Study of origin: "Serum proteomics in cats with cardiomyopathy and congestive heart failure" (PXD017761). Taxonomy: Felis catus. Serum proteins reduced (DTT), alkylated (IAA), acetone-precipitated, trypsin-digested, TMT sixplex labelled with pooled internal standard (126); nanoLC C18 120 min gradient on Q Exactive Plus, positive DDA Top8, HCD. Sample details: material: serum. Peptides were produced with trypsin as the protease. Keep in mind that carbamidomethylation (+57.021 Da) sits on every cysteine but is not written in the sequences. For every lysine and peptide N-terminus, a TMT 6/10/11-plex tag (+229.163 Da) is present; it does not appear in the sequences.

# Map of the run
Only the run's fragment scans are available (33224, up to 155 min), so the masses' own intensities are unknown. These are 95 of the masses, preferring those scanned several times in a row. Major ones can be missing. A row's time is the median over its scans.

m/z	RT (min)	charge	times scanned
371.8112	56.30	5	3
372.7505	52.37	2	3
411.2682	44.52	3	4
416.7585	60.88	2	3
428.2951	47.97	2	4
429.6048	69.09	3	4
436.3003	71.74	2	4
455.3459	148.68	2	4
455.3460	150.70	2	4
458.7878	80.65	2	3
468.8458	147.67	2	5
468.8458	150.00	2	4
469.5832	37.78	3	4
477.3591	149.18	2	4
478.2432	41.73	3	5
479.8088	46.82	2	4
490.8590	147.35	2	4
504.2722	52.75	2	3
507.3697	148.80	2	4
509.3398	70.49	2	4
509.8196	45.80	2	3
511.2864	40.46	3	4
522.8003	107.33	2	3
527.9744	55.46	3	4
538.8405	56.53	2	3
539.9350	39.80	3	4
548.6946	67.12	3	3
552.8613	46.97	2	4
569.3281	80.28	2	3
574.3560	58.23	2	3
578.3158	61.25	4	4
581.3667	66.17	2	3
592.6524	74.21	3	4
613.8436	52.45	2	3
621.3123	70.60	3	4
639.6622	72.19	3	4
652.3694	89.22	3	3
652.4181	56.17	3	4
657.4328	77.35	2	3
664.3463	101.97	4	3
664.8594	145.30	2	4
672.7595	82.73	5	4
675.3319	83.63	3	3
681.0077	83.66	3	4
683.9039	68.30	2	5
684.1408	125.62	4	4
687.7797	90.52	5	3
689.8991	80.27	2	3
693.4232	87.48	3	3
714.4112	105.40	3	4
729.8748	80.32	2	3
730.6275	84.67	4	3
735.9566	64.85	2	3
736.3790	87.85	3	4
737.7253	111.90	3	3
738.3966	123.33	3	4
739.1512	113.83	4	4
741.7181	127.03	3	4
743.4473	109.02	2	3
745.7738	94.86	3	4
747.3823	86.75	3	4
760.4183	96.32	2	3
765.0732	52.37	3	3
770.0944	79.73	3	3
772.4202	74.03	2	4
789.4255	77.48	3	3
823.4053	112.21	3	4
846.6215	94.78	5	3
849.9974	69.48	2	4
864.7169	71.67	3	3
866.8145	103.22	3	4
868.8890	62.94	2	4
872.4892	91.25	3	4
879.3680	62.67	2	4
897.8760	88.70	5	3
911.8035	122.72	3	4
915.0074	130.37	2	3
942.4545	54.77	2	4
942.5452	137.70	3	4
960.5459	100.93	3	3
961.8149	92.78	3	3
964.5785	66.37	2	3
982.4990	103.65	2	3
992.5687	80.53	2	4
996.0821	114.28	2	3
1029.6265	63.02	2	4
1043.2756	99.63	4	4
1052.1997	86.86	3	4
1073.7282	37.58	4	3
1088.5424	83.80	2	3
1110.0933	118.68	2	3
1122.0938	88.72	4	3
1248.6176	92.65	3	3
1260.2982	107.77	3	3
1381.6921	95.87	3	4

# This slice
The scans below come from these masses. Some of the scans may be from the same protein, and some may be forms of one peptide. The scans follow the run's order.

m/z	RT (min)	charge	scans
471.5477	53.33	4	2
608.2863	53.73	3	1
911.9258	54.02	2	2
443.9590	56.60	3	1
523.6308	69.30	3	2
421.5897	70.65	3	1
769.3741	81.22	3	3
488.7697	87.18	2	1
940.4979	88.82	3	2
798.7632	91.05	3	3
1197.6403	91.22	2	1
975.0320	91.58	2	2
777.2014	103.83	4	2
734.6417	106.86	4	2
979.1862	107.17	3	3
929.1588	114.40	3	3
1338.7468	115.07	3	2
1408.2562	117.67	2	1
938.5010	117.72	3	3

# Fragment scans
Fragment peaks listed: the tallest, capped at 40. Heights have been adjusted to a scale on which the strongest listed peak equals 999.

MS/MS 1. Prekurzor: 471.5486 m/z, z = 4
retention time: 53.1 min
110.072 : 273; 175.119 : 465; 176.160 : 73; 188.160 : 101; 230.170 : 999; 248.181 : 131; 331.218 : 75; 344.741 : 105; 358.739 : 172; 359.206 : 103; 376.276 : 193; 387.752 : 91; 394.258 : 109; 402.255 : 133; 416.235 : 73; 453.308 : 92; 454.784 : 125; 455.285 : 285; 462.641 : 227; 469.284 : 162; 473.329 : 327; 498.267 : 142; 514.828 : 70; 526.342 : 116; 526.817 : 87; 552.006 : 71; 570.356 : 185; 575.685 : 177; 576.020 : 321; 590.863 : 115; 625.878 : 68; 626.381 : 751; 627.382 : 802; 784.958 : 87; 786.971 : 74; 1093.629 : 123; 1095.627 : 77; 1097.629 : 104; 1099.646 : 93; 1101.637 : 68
Marked peaks: 175.12 -> y1 | 230.17 -> whole tag | 358.74 -> b2++ | 394.26 -> b3++ | 462.64 -> b6+++ | 498.27 -> y4 | 514.83 -> b5++ | 570.36 -> b9+++
Best hit: KEAIQKPPER (0.99)

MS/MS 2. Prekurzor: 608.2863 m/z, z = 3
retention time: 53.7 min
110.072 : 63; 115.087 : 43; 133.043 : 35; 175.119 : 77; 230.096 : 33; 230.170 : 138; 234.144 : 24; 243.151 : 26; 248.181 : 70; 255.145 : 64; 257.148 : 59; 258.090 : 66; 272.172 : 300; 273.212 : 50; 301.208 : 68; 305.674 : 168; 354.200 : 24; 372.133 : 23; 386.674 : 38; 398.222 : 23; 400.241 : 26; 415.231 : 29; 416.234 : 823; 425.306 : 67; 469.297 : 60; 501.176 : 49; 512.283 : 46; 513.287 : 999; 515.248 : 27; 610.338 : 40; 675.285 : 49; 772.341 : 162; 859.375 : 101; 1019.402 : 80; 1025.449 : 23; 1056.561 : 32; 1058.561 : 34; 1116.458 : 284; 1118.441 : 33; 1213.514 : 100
Marked peaks: 133.04 -> imm C(cam) | 175.12 -> y1 | 230.10 -> internal PC-CO | 230.17 -> whole tag | 255.15 -> y2-NH3 | 258.09 -> internal PC | 272.17 -> y2 | 273.21 -> a1 | 301.21 -> b1 | 372.13 -> internal PCN | 386.67 -> y6++ | 398.22 -> b2-H2O | 416.23 -> b2 | 501.18 -> internal PCNE | 513.29 -> b3 | 610.34 -> b4 | 675.29 -> y5 | 772.34 -> y6 | 859.38 -> y7 | 1019.40 -> y8 | 1116.46 -> y9 | 1213.51 -> y10
Best hit: ADPPPPCSPCNEPR (0.99)

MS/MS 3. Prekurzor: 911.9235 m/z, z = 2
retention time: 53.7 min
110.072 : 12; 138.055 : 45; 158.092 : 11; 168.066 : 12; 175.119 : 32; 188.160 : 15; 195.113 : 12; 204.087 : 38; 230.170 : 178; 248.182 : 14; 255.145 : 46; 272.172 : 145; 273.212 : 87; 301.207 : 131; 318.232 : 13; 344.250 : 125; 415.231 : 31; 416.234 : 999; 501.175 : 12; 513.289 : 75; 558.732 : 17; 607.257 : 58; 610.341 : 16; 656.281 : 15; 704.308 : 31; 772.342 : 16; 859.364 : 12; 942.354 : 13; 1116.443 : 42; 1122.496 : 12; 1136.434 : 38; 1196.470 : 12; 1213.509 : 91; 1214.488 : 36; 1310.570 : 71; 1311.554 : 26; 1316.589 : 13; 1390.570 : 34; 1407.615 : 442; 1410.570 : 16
The same neutral mass as scan 2, at another charge and at about the same time. The peaks in common include that scan's b1, b2, b3, b4, y1, y2, y6 and y10.
Marked peaks: 158.09 -> y1-NH3 | 175.12 -> y1 | 195.11 -> internal PP | 230.17 -> whole tag | 255.15 -> y2-NH3 | 272.17 -> y2 | 273.21 -> a1 | 301.21 -> b1 | 416.23 -> b2 | 501.18 -> internal PCNE | 513.29 -> b3 | 558.73 -> y9++ | 607.26 -> y10++ | 610.34 -> b4 | 704.31 -> y12++ | 772.34 -> y6 | 1213.51 -> y10 | 1310.57 -> y11 | 1407.62 -> y12
Best hit: ADPPPPCSPCNEPR (0.99)

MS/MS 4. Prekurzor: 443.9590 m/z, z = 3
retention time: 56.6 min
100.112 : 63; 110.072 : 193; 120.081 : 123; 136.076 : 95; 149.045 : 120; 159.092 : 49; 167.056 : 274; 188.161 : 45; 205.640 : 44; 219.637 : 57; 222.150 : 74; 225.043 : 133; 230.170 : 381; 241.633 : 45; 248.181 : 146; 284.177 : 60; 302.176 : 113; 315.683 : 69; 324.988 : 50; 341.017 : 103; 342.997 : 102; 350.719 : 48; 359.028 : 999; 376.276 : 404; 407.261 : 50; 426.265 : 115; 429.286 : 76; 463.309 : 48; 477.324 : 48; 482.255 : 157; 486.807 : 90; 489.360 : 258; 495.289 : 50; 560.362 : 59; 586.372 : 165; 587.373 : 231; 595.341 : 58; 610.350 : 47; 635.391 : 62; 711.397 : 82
Marked peaks: 222.15 -> b2++ | 230.17 -> whole tag | 376.28 -> y1 | 426.27 -> b2-NH3 | 489.36 -> y2 | 610.35 -> b4-NH3 | 711.40 -> b5-NH3
Best hit: GRPSTILK (0.90)

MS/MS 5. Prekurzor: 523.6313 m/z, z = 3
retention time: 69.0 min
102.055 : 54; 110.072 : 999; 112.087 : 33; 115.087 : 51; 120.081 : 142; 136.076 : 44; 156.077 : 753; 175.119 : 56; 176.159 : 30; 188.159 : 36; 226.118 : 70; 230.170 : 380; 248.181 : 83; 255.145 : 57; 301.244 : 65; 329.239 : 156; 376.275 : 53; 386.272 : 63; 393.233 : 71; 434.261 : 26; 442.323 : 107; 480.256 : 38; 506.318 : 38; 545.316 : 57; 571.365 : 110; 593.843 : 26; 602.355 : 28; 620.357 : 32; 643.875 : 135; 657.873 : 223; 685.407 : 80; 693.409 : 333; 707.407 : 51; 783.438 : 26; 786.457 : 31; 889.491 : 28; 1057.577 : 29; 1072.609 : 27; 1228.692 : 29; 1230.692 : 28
Marked peaks: 102.06 -> imm E | 110.07 -> imm H | 112.09 -> imm R-NH3 | 120.08 -> imm F | 156.08 -> y1 | 226.12 -> internal PQ | 230.17 -> whole tag | 255.15 -> y2 | 301.24 -> a1 | 329.24 -> b1 | 442.32 -> b2 | 480.26 -> y4 | 545.32 -> b7++ | 571.37 -> b3 | 593.84 -> b8++ | 657.87 -> b9++ | 685.41 -> b4 | 707.41 -> b10++ | 786.46 -> b5 | 1072.61 -> b7-NH3
Best hit: VLENTFRPQVH (0.99)

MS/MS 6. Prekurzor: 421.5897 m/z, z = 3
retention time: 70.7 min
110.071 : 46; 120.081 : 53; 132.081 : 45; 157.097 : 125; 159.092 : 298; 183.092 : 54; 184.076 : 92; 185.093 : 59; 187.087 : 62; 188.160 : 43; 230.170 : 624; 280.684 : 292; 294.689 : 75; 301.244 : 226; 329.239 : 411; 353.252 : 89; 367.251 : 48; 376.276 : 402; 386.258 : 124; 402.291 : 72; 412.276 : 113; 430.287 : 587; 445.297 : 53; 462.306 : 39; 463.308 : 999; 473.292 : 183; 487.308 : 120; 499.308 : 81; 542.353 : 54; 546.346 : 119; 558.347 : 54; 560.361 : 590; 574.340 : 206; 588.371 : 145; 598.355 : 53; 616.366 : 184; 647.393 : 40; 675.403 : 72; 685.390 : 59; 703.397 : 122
Marked peaks: 157.10 -> internal SP-CO | 159.09 -> imm W | 185.09 -> internal SP | 230.17 -> whole tag | 280.68 -> y3++ | 301.24 -> a1 | 329.24 -> b1 | 376.28 -> y1 | 402.29 -> a2 | 412.28 -> b2-H2O | 430.29 -> b2 | 445.30 -> y2-H2O | 463.31 -> y2 | 542.35 -> y3-H2O | 560.36 -> y3 | 588.37 -> a3 | 598.36 -> b3-H2O | 616.37 -> b3 | 647.39 -> y4 | 675.40 -> a4 | 685.39 -> b4-H2O | 703.40 -> b4
Best hit: VTWSPSK (0.99)

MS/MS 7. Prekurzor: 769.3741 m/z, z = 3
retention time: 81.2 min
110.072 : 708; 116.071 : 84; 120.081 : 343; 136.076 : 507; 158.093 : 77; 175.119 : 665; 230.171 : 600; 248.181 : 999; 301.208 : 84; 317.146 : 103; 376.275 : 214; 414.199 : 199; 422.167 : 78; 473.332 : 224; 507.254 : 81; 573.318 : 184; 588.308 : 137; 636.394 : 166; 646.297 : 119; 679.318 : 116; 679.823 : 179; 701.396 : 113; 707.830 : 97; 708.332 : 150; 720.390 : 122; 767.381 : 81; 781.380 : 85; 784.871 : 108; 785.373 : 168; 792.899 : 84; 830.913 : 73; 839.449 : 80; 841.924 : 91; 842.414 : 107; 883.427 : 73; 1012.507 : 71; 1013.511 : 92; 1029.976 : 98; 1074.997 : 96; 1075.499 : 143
Marked peaks: no assignments
Best hit: none found

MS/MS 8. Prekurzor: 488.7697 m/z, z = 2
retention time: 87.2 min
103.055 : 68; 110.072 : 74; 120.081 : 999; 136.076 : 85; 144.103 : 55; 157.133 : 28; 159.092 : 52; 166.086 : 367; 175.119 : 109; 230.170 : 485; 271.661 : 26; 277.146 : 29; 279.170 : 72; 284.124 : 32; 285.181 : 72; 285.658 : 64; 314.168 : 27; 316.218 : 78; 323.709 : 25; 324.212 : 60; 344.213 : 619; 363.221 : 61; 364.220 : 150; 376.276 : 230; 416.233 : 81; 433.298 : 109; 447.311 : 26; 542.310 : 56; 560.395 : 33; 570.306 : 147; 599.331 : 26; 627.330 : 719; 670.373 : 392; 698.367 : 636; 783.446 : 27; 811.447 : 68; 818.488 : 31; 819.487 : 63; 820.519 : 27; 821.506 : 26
Marked peaks: 120.08 -> imm F | 166.09 -> y1 | 230.17 -> whole tag | 279.17 -> y2 | 284.12 -> internal PEG | 316.22 -> a1 | 344.21 -> b1 | 542.31 -> a3 | 570.31 -> b3 | 599.33 -> a4 | 627.33 -> b4 | 670.37 -> a5 | 698.37 -> b5 | 811.45 -> b6
Best hit: NPEGALF (0.95)

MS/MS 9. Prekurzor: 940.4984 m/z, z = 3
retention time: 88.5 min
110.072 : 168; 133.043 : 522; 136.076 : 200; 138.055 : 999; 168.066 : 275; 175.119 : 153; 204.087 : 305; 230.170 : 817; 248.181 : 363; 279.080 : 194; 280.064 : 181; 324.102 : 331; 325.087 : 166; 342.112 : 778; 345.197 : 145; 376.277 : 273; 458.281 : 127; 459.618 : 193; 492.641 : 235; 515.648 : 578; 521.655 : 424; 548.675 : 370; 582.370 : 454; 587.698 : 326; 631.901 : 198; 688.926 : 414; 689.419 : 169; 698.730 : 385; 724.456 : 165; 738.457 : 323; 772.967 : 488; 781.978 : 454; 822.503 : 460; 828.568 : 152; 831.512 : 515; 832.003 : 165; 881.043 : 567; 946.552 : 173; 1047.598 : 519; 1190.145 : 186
Marked peaks: 110.07 -> imm H | 133.04 -> imm C(cam) | 136.08 -> imm Y | 230.17 -> whole tag | 324.10 -> y2-H2O | 342.11 -> y2 | 582.37 -> b7++ | 631.90 -> b8++ | 688.93 -> b9++ | 738.46 -> b10++ | 772.97 -> b11-H2O++ | 781.98 -> b11++ | 822.50 -> b12-H2O++ | 828.57 -> b4 | 831.51 -> b12++ | 881.04 -> b13++ | 946.55 -> b14++ | 1047.60 -> b16++ | 1190.15 -> b19++
Best hit: LAGKPTHVNVSVVMSDVEGVCY (0.99)

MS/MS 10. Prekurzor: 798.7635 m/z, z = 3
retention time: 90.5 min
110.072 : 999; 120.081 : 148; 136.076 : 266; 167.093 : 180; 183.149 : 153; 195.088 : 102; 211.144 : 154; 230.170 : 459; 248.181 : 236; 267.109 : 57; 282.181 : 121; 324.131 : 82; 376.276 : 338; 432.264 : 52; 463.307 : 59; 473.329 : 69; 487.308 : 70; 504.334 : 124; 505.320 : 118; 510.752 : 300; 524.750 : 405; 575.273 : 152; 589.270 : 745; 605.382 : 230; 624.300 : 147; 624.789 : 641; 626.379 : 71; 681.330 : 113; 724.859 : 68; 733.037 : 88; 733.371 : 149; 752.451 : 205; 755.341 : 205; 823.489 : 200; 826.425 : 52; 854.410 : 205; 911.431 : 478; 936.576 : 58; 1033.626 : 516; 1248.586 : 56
Marked peaks: 110.07 -> imm H | 120.08 -> imm F | 167.09 -> internal GH-CO | 183.15 -> internal LP-CO | 195.09 -> internal GH | 211.14 -> internal LP | 230.17 -> whole tag | 267.11 -> internal HE | 282.18 -> internal ALP | 324.13 -> internal GHE | 376.28 -> y1 | 487.31 -> y2-NH3 | 504.33 -> y2 | 524.75 -> b7++ | 589.27 -> b8++ | 605.38 -> y3 | 624.30 -> b3 | 624.79 -> b9++ | 681.33 -> b10++ | 752.45 -> y4 | 755.34 -> b4 | 823.49 -> y5 | 854.41 -> b5 | 911.43 -> b6 | 936.58 -> y6 | 1033.63 -> y7
Best hit: FSCMVGHEALPLAFTQK (0.99)

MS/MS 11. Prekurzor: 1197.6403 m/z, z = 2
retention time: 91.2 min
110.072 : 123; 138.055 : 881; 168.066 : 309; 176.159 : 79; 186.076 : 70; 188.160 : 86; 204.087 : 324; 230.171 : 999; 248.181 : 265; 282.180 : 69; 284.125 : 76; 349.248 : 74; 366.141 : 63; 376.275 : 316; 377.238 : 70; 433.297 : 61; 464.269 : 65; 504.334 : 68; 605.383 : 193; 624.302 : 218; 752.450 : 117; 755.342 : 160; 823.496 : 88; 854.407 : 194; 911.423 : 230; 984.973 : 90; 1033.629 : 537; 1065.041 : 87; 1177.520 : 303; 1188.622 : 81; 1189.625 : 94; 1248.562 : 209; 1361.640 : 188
The same neutral mass as scan 10, in a different charge state. Shared peaks include scan 10's b5, b6, y1, y2, y3, y4, y5 and y7.
Marked peaks: 110.07 -> imm H | 230.17 -> whole tag | 282.18 -> internal ALP | 349.25 -> a1 | 376.28 -> y1 | 377.24 -> b1 | 464.27 -> b2 | 504.33 -> y2 | 605.38 -> y3 | 624.30 -> b3 | 752.45 -> y4 | 755.34 -> b4 | 823.50 -> y5 | 854.41 -> b5 | 911.42 -> b6 | 1033.63 -> y7 | 1177.52 -> b8 | 1188.62 -> precursor-H2O++ | 1248.56 -> b9 | 1361.64 -> b10
Best hit: FSCMVGHEALPLAFTQK (0.99)

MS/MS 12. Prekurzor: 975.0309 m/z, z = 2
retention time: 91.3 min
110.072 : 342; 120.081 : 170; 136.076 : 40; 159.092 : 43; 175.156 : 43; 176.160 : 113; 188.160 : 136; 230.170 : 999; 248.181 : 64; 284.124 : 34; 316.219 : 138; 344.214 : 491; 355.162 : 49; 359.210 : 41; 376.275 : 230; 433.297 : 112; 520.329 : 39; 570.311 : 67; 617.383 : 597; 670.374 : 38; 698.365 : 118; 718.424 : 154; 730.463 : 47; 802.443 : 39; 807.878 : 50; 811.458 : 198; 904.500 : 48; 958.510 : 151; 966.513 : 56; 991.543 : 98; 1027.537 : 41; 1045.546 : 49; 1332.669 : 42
Relative to scan 8, this peptide measures about 972.52 Da heavier. Shared peaks include scan 8's b1, b3, b5 and b6.
Marked peaks: 120.08 -> imm F | 159.09 -> imm W | 230.17 -> whole tag | 284.12 -> internal PEG | 316.22 -> a1 | 344.21 -> b1 | 355.16 -> internal PEGA | 376.28 -> y1 | 433.30 -> y2 | 520.33 -> y3 | 570.31 -> b3 | 617.38 -> y4 | 670.37 -> a5 | 698.37 -> b5 | 718.42 -> y5 | 811.46 -> b6 | 904.50 -> y6 | 958.51 -> b7 | 966.51 -> precursor-NH3++ | 991.54 -> y7 | 1027.54 -> b8-H2O | 1045.55 -> b8 | 1332.67 -> b10
Best hit: NPEGALFSWTPSGK (0.99)

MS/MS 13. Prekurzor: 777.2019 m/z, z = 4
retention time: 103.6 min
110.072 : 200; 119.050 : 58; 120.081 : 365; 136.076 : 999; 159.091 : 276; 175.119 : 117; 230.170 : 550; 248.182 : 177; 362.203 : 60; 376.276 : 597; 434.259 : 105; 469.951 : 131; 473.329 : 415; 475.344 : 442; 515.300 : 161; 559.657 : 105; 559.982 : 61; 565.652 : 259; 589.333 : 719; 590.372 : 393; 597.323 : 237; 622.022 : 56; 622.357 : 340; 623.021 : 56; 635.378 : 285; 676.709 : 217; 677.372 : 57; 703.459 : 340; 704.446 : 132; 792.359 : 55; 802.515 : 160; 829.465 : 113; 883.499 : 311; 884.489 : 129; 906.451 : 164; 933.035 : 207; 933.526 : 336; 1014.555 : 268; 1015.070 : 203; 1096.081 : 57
Marked peaks: 110.07 -> imm H | 136.08 -> imm Y | 230.17 -> whole tag | 362.20 -> b5++ | 376.28 -> y1 | 469.95 -> b9+++ | 475.34 -> y2 | 515.30 -> b3 | 565.65 -> b12+++ | 589.33 -> b13+++ | 590.37 -> y3 | 622.36 -> b14+++ | 676.71 -> b15+++ | 703.46 -> y4 | 802.52 -> y5 | 883.50 -> b13++ | 933.04 -> b14++ | 1014.56 -> b15++ | 1096.08 -> b16++
Best hit: VADAHLDKVESAAVYYLVLDVK (0.99)

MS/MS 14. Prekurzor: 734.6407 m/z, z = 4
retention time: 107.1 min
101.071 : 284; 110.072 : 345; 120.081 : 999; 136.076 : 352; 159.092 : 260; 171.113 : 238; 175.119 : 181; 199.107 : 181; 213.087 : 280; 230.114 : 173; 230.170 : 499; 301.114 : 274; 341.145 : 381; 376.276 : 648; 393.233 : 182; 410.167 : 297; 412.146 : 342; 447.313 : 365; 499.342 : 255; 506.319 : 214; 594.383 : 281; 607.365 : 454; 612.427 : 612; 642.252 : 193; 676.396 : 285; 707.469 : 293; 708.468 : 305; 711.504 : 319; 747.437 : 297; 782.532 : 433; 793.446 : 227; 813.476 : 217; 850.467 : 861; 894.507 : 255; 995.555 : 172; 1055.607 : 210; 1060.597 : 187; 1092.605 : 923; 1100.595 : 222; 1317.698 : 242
Marked peaks: 101.07 -> imm Q | 120.08 -> imm F | 136.08 -> imm Y | 159.09 -> imm W | 171.11 -> internal PT-CO | 175.12 -> y1 | 199.11 -> internal PT | 213.09 -> internal PD | 230.17 -> whole tag | 341.15 -> internal PDQ | 393.23 -> b1 | 506.32 -> b2 | 607.37 -> b3 | 676.40 -> y6 | 747.44 -> y7 | 793.45 -> b4 | 850.47 -> b5 | 894.51 -> y8 | 995.56 -> y9 | 1060.60 -> b7 | 1092.61 -> y10 | 1317.70 -> b9
Best hit: YLTWGPLQEPDQSVPTFATTSVLR (0.99)
Probably co-isolated: GLVLVAFSQYLQQCPFEDHVK, charge 4, m/z 734.90; its peaks: 376.28 -> y1 | 499.34 -> b3 | 612.43 -> b4 | 782.53 -> b6 | 1100.60 -> y7

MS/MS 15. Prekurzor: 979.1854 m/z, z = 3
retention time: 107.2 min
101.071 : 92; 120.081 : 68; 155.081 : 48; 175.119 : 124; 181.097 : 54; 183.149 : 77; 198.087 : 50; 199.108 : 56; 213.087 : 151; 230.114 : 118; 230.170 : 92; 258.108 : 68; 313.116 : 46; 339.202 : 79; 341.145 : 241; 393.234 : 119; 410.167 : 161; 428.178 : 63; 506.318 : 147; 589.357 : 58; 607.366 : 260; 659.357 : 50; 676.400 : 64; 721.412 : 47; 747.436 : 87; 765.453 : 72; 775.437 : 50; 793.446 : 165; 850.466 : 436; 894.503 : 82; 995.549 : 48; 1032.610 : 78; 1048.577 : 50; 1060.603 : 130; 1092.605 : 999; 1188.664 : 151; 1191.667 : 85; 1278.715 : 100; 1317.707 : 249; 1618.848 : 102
Same neutral mass as scan 14, at another charge and at about the same time. The peaks in common include that scan's b7, b9, y1, y6, y7, y8, y9 and y10.
Marked peaks: 101.07 -> imm Q | 120.08 -> imm F | 155.08 -> internal GP | 175.12 -> y1 | 181.10 -> internal PT-H2O | 199.11 -> internal PT | 213.09 -> internal PD | 230.11 -> internal QE-CO | 230.17 -> whole tag | 258.11 -> internal QE | 339.20 -> internal PLQ | 341.15 -> internal PDQ | 393.23 -> b1 | 428.18 -> internal PDQS | 506.32 -> b2 | 589.36 -> b3-H2O | 607.37 -> b3 | 676.40 -> y6 | 747.44 -> y7 | 765.45 -> a4 | 775.44 -> b4-H2O | 793.45 -> b4 | 850.47 -> b5 | 894.50 -> y8 | 995.55 -> y9 | 1032.61 -> a7 | 1060.60 -> b7 | 1092.61 -> y10 | 1188.66 -> b8 | 1191.67 -> y11 | 1278.72 -> y12 | 1317.71 -> b9 | 1618.85 -> y15
Best hit: YLTWGPLQEPDQSVPTFATTSVLR (0.99)

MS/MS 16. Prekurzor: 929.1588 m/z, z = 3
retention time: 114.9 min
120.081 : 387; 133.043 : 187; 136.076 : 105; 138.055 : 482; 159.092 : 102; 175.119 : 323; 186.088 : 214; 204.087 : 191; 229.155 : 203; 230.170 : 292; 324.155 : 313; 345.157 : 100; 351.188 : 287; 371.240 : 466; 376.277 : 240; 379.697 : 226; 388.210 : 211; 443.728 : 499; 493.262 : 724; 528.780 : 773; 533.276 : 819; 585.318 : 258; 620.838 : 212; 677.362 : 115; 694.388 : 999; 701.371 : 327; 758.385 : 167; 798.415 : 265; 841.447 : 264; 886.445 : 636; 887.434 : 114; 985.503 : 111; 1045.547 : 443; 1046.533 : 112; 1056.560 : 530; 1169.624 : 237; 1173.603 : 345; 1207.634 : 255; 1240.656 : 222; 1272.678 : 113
Marked peaks: 120.08 -> imm F | 133.04 -> imm C(cam) | 175.12 -> y1 | 186.09 -> internal GQ | 230.17 -> whole tag | 324.16 -> internal PPE | 345.16 -> internal IAC | 371.24 -> y3 | 533.28 -> b3 | 677.36 -> y6-NH3 | 694.39 -> y6 | 701.37 -> b5 | 758.39 -> b6 | 841.45 -> y7 | 886.45 -> b7 | 985.50 -> b8 | 1045.55 -> y9 | 1056.56 -> b9 | 1169.62 -> b10 | 1173.60 -> y10 | 1240.66 -> b11 | 1272.68 -> y11
Best hit: TSDPAGQVAIACLVQGFFPPEPVR (0.99)

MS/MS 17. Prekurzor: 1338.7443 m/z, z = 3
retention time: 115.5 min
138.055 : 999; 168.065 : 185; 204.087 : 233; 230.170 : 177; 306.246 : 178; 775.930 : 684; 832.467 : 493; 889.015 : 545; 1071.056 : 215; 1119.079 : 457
Marked peaks: 230.17 -> whole tag | 775.93 -> b11++ | 832.47 -> b12++ | 889.02 -> b13++ | 1119.08 -> y20++
Best hit: VLENTFRPQVHLLPPPSEELALNELVSLTCLVR as its M+1 isotope (0.55)

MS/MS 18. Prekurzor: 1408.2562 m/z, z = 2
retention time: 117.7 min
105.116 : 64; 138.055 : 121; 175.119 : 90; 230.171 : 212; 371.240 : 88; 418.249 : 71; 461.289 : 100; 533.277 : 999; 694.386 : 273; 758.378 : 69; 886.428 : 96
Marked peaks: 175.12 -> y1 | 230.17 -> whole tag | 371.24 -> y3 | 418.25 -> b2 | 533.28 -> b3 | 694.39 -> y6
Best hit: TSDPAGQVVIACLVQGFFPPEPVR as its M+2 isotope (0.90)

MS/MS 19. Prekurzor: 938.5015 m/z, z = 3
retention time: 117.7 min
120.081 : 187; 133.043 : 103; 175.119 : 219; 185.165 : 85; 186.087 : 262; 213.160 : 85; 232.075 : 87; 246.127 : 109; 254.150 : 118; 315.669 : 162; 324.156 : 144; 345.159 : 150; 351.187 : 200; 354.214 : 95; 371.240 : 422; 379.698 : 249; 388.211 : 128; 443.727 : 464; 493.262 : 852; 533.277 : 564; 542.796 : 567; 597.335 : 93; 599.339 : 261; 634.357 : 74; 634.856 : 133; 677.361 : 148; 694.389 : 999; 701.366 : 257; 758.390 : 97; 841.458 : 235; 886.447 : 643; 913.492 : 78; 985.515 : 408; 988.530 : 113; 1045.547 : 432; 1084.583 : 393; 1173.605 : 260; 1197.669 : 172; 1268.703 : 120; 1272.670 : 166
Marked peaks: 120.08 -> imm F | 133.04 -> imm C(cam) | 175.12 -> y1 | 185.17 -> internal VI-CO | 186.09 -> internal GQ | 213.16 -> internal VI | 232.08 -> internal AC | 324.16 -> internal PPE | 345.16 -> internal IAC | 354.21 -> y3-NH3 | 371.24 -> y3 | 533.28 -> b3 | 597.34 -> y5 | 677.36 -> y6-NH3 | 694.39 -> y6 | 701.37 -> b5 | 758.39 -> b6 | 841.46 -> y7 | 886.45 -> b7 | 985.52 -> b8 | 988.53 -> y8 | 1045.55 -> y9 | 1084.58 -> b9 | 1173.61 -> y10 | 1197.67 -> b10 | 1268.70 -> b11 | 1272.67 -> y11
Best hit: TSDPAGQVVIACLVQGFFPPEPVR (0.99)

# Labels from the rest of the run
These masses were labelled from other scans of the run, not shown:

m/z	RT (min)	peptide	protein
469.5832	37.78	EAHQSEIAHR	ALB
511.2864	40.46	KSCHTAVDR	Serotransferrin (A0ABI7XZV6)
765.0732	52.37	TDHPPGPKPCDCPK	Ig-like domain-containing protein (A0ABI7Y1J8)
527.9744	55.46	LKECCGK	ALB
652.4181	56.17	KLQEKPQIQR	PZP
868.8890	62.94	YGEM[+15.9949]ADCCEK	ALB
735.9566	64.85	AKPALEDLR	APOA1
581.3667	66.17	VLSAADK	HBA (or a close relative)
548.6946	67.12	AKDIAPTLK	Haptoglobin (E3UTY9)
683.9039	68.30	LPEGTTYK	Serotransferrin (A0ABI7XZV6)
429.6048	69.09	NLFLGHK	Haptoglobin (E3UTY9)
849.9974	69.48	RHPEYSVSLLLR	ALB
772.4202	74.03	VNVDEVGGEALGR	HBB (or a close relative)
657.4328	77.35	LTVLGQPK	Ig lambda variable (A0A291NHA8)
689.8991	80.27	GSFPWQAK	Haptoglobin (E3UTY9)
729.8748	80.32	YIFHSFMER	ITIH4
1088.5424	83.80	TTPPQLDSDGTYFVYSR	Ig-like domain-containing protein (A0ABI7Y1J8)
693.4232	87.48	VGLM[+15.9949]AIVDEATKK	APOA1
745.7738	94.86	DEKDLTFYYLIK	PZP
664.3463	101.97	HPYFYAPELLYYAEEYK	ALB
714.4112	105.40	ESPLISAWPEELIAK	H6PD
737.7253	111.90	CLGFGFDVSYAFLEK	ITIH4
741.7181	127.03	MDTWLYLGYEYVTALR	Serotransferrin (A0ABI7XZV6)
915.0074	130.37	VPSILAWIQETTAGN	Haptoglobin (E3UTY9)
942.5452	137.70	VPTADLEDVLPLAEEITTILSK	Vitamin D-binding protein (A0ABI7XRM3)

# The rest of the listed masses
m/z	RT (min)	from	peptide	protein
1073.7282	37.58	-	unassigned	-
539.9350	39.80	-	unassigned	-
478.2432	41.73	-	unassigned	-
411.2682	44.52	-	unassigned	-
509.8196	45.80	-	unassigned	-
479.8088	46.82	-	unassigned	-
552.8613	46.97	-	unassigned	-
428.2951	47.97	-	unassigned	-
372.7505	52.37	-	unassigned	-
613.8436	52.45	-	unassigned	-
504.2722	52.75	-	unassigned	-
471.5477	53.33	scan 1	KEAIQKPPER	IgA constant region (A0A291NGR1)
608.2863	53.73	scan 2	ADPPPPCSPCNEPR	a variant or close relative of IgA constant region (A0A291NGR1)
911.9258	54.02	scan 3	ADPPPPCSPCNEPR	a variant or close relative of IgA constant region (A0A291NGR1)
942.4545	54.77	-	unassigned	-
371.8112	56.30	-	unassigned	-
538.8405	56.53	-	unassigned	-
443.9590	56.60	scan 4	GRPSTILK	F10
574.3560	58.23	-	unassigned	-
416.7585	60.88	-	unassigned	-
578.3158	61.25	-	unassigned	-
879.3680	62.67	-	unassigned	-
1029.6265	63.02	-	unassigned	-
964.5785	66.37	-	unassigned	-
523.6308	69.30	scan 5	VLENTFRPQVH	IgA constant region (A0A291NGR1)
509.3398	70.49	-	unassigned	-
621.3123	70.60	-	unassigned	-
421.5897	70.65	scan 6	VTWSPSK	IgA constant region (A0A291NGR1)
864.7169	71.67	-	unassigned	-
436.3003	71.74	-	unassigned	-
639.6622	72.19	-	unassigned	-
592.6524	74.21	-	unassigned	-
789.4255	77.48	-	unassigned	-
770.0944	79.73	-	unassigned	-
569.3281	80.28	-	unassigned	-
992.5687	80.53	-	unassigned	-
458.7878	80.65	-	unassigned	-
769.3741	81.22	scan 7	unassigned	-
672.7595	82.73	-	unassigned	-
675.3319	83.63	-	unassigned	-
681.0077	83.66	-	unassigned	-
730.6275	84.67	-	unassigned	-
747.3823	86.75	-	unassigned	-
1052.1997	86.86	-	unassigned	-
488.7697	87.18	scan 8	NPEGALF	IgA constant region (A0A291NGR1)
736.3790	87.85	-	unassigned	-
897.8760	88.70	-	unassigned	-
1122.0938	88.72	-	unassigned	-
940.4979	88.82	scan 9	LAGKPTHVNVSVVMSDVEGVCY	IgA constant region (A0A291NGR1)
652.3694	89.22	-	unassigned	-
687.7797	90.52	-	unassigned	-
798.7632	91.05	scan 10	FSCMVGHEALPLAFTQK	IgA constant region (A0A291NGR1)
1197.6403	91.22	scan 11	FSCMVGHEALPLAFTQK	IgA constant region (A0A291NGR1)
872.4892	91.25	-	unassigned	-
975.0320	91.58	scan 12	NPEGALFSWTPSGK	a variant or close relative of IgA constant region (A0A291NGR1)
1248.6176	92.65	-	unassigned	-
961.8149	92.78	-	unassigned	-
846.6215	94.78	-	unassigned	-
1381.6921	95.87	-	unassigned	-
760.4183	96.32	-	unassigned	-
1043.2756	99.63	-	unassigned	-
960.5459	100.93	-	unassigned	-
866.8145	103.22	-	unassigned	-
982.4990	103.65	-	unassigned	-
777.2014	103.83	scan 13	VADAHLDKVESAAVYYLVLDVK	HRG
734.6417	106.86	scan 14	YLTWGPLQEPDQSVPTFATTSVLR	IgA constant region (A0A291NGR1)
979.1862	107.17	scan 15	YLTWGPLQEPDQSVPTFATTSVLR	IgA constant region (A0A291NGR1)
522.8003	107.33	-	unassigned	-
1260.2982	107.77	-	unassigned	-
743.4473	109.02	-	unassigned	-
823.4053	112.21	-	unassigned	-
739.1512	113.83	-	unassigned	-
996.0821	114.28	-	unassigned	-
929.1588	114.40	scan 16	TSDPAGQVAIACLVQGFFPPEPVR	a variant or close relative of IgA constant region (A0A291NGR1)
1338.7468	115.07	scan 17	VLENTFRPQVHLLPPPSEELALNELVSLTCLVR as its M+1 isotope (uncertain)	IgA constant region (A0A291NGR1), if the peptide is right
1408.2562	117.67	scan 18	TSDPAGQVVIACLVQGFFPPEPVR as its M+2 isotope	IgA constant region (A0A291NGR1)
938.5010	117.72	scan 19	TSDPAGQVVIACLVQGFFPPEPVR	IgA constant region (A0A291NGR1)
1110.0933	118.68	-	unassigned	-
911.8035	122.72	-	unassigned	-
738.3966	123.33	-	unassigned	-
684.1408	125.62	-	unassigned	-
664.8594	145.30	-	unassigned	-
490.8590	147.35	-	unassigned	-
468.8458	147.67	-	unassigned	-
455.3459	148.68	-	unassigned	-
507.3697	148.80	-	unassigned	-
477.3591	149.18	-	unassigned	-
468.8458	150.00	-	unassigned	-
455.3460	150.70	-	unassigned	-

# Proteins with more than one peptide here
- Scans 1, 2, 3, 5, 6, 8, 9, 10, 11, 12, 14, 15, 16, 18 and 19: 11 peptides of IgA constant region (A0A291NGR1) or of its close relatives. Scan 17 may belong here too.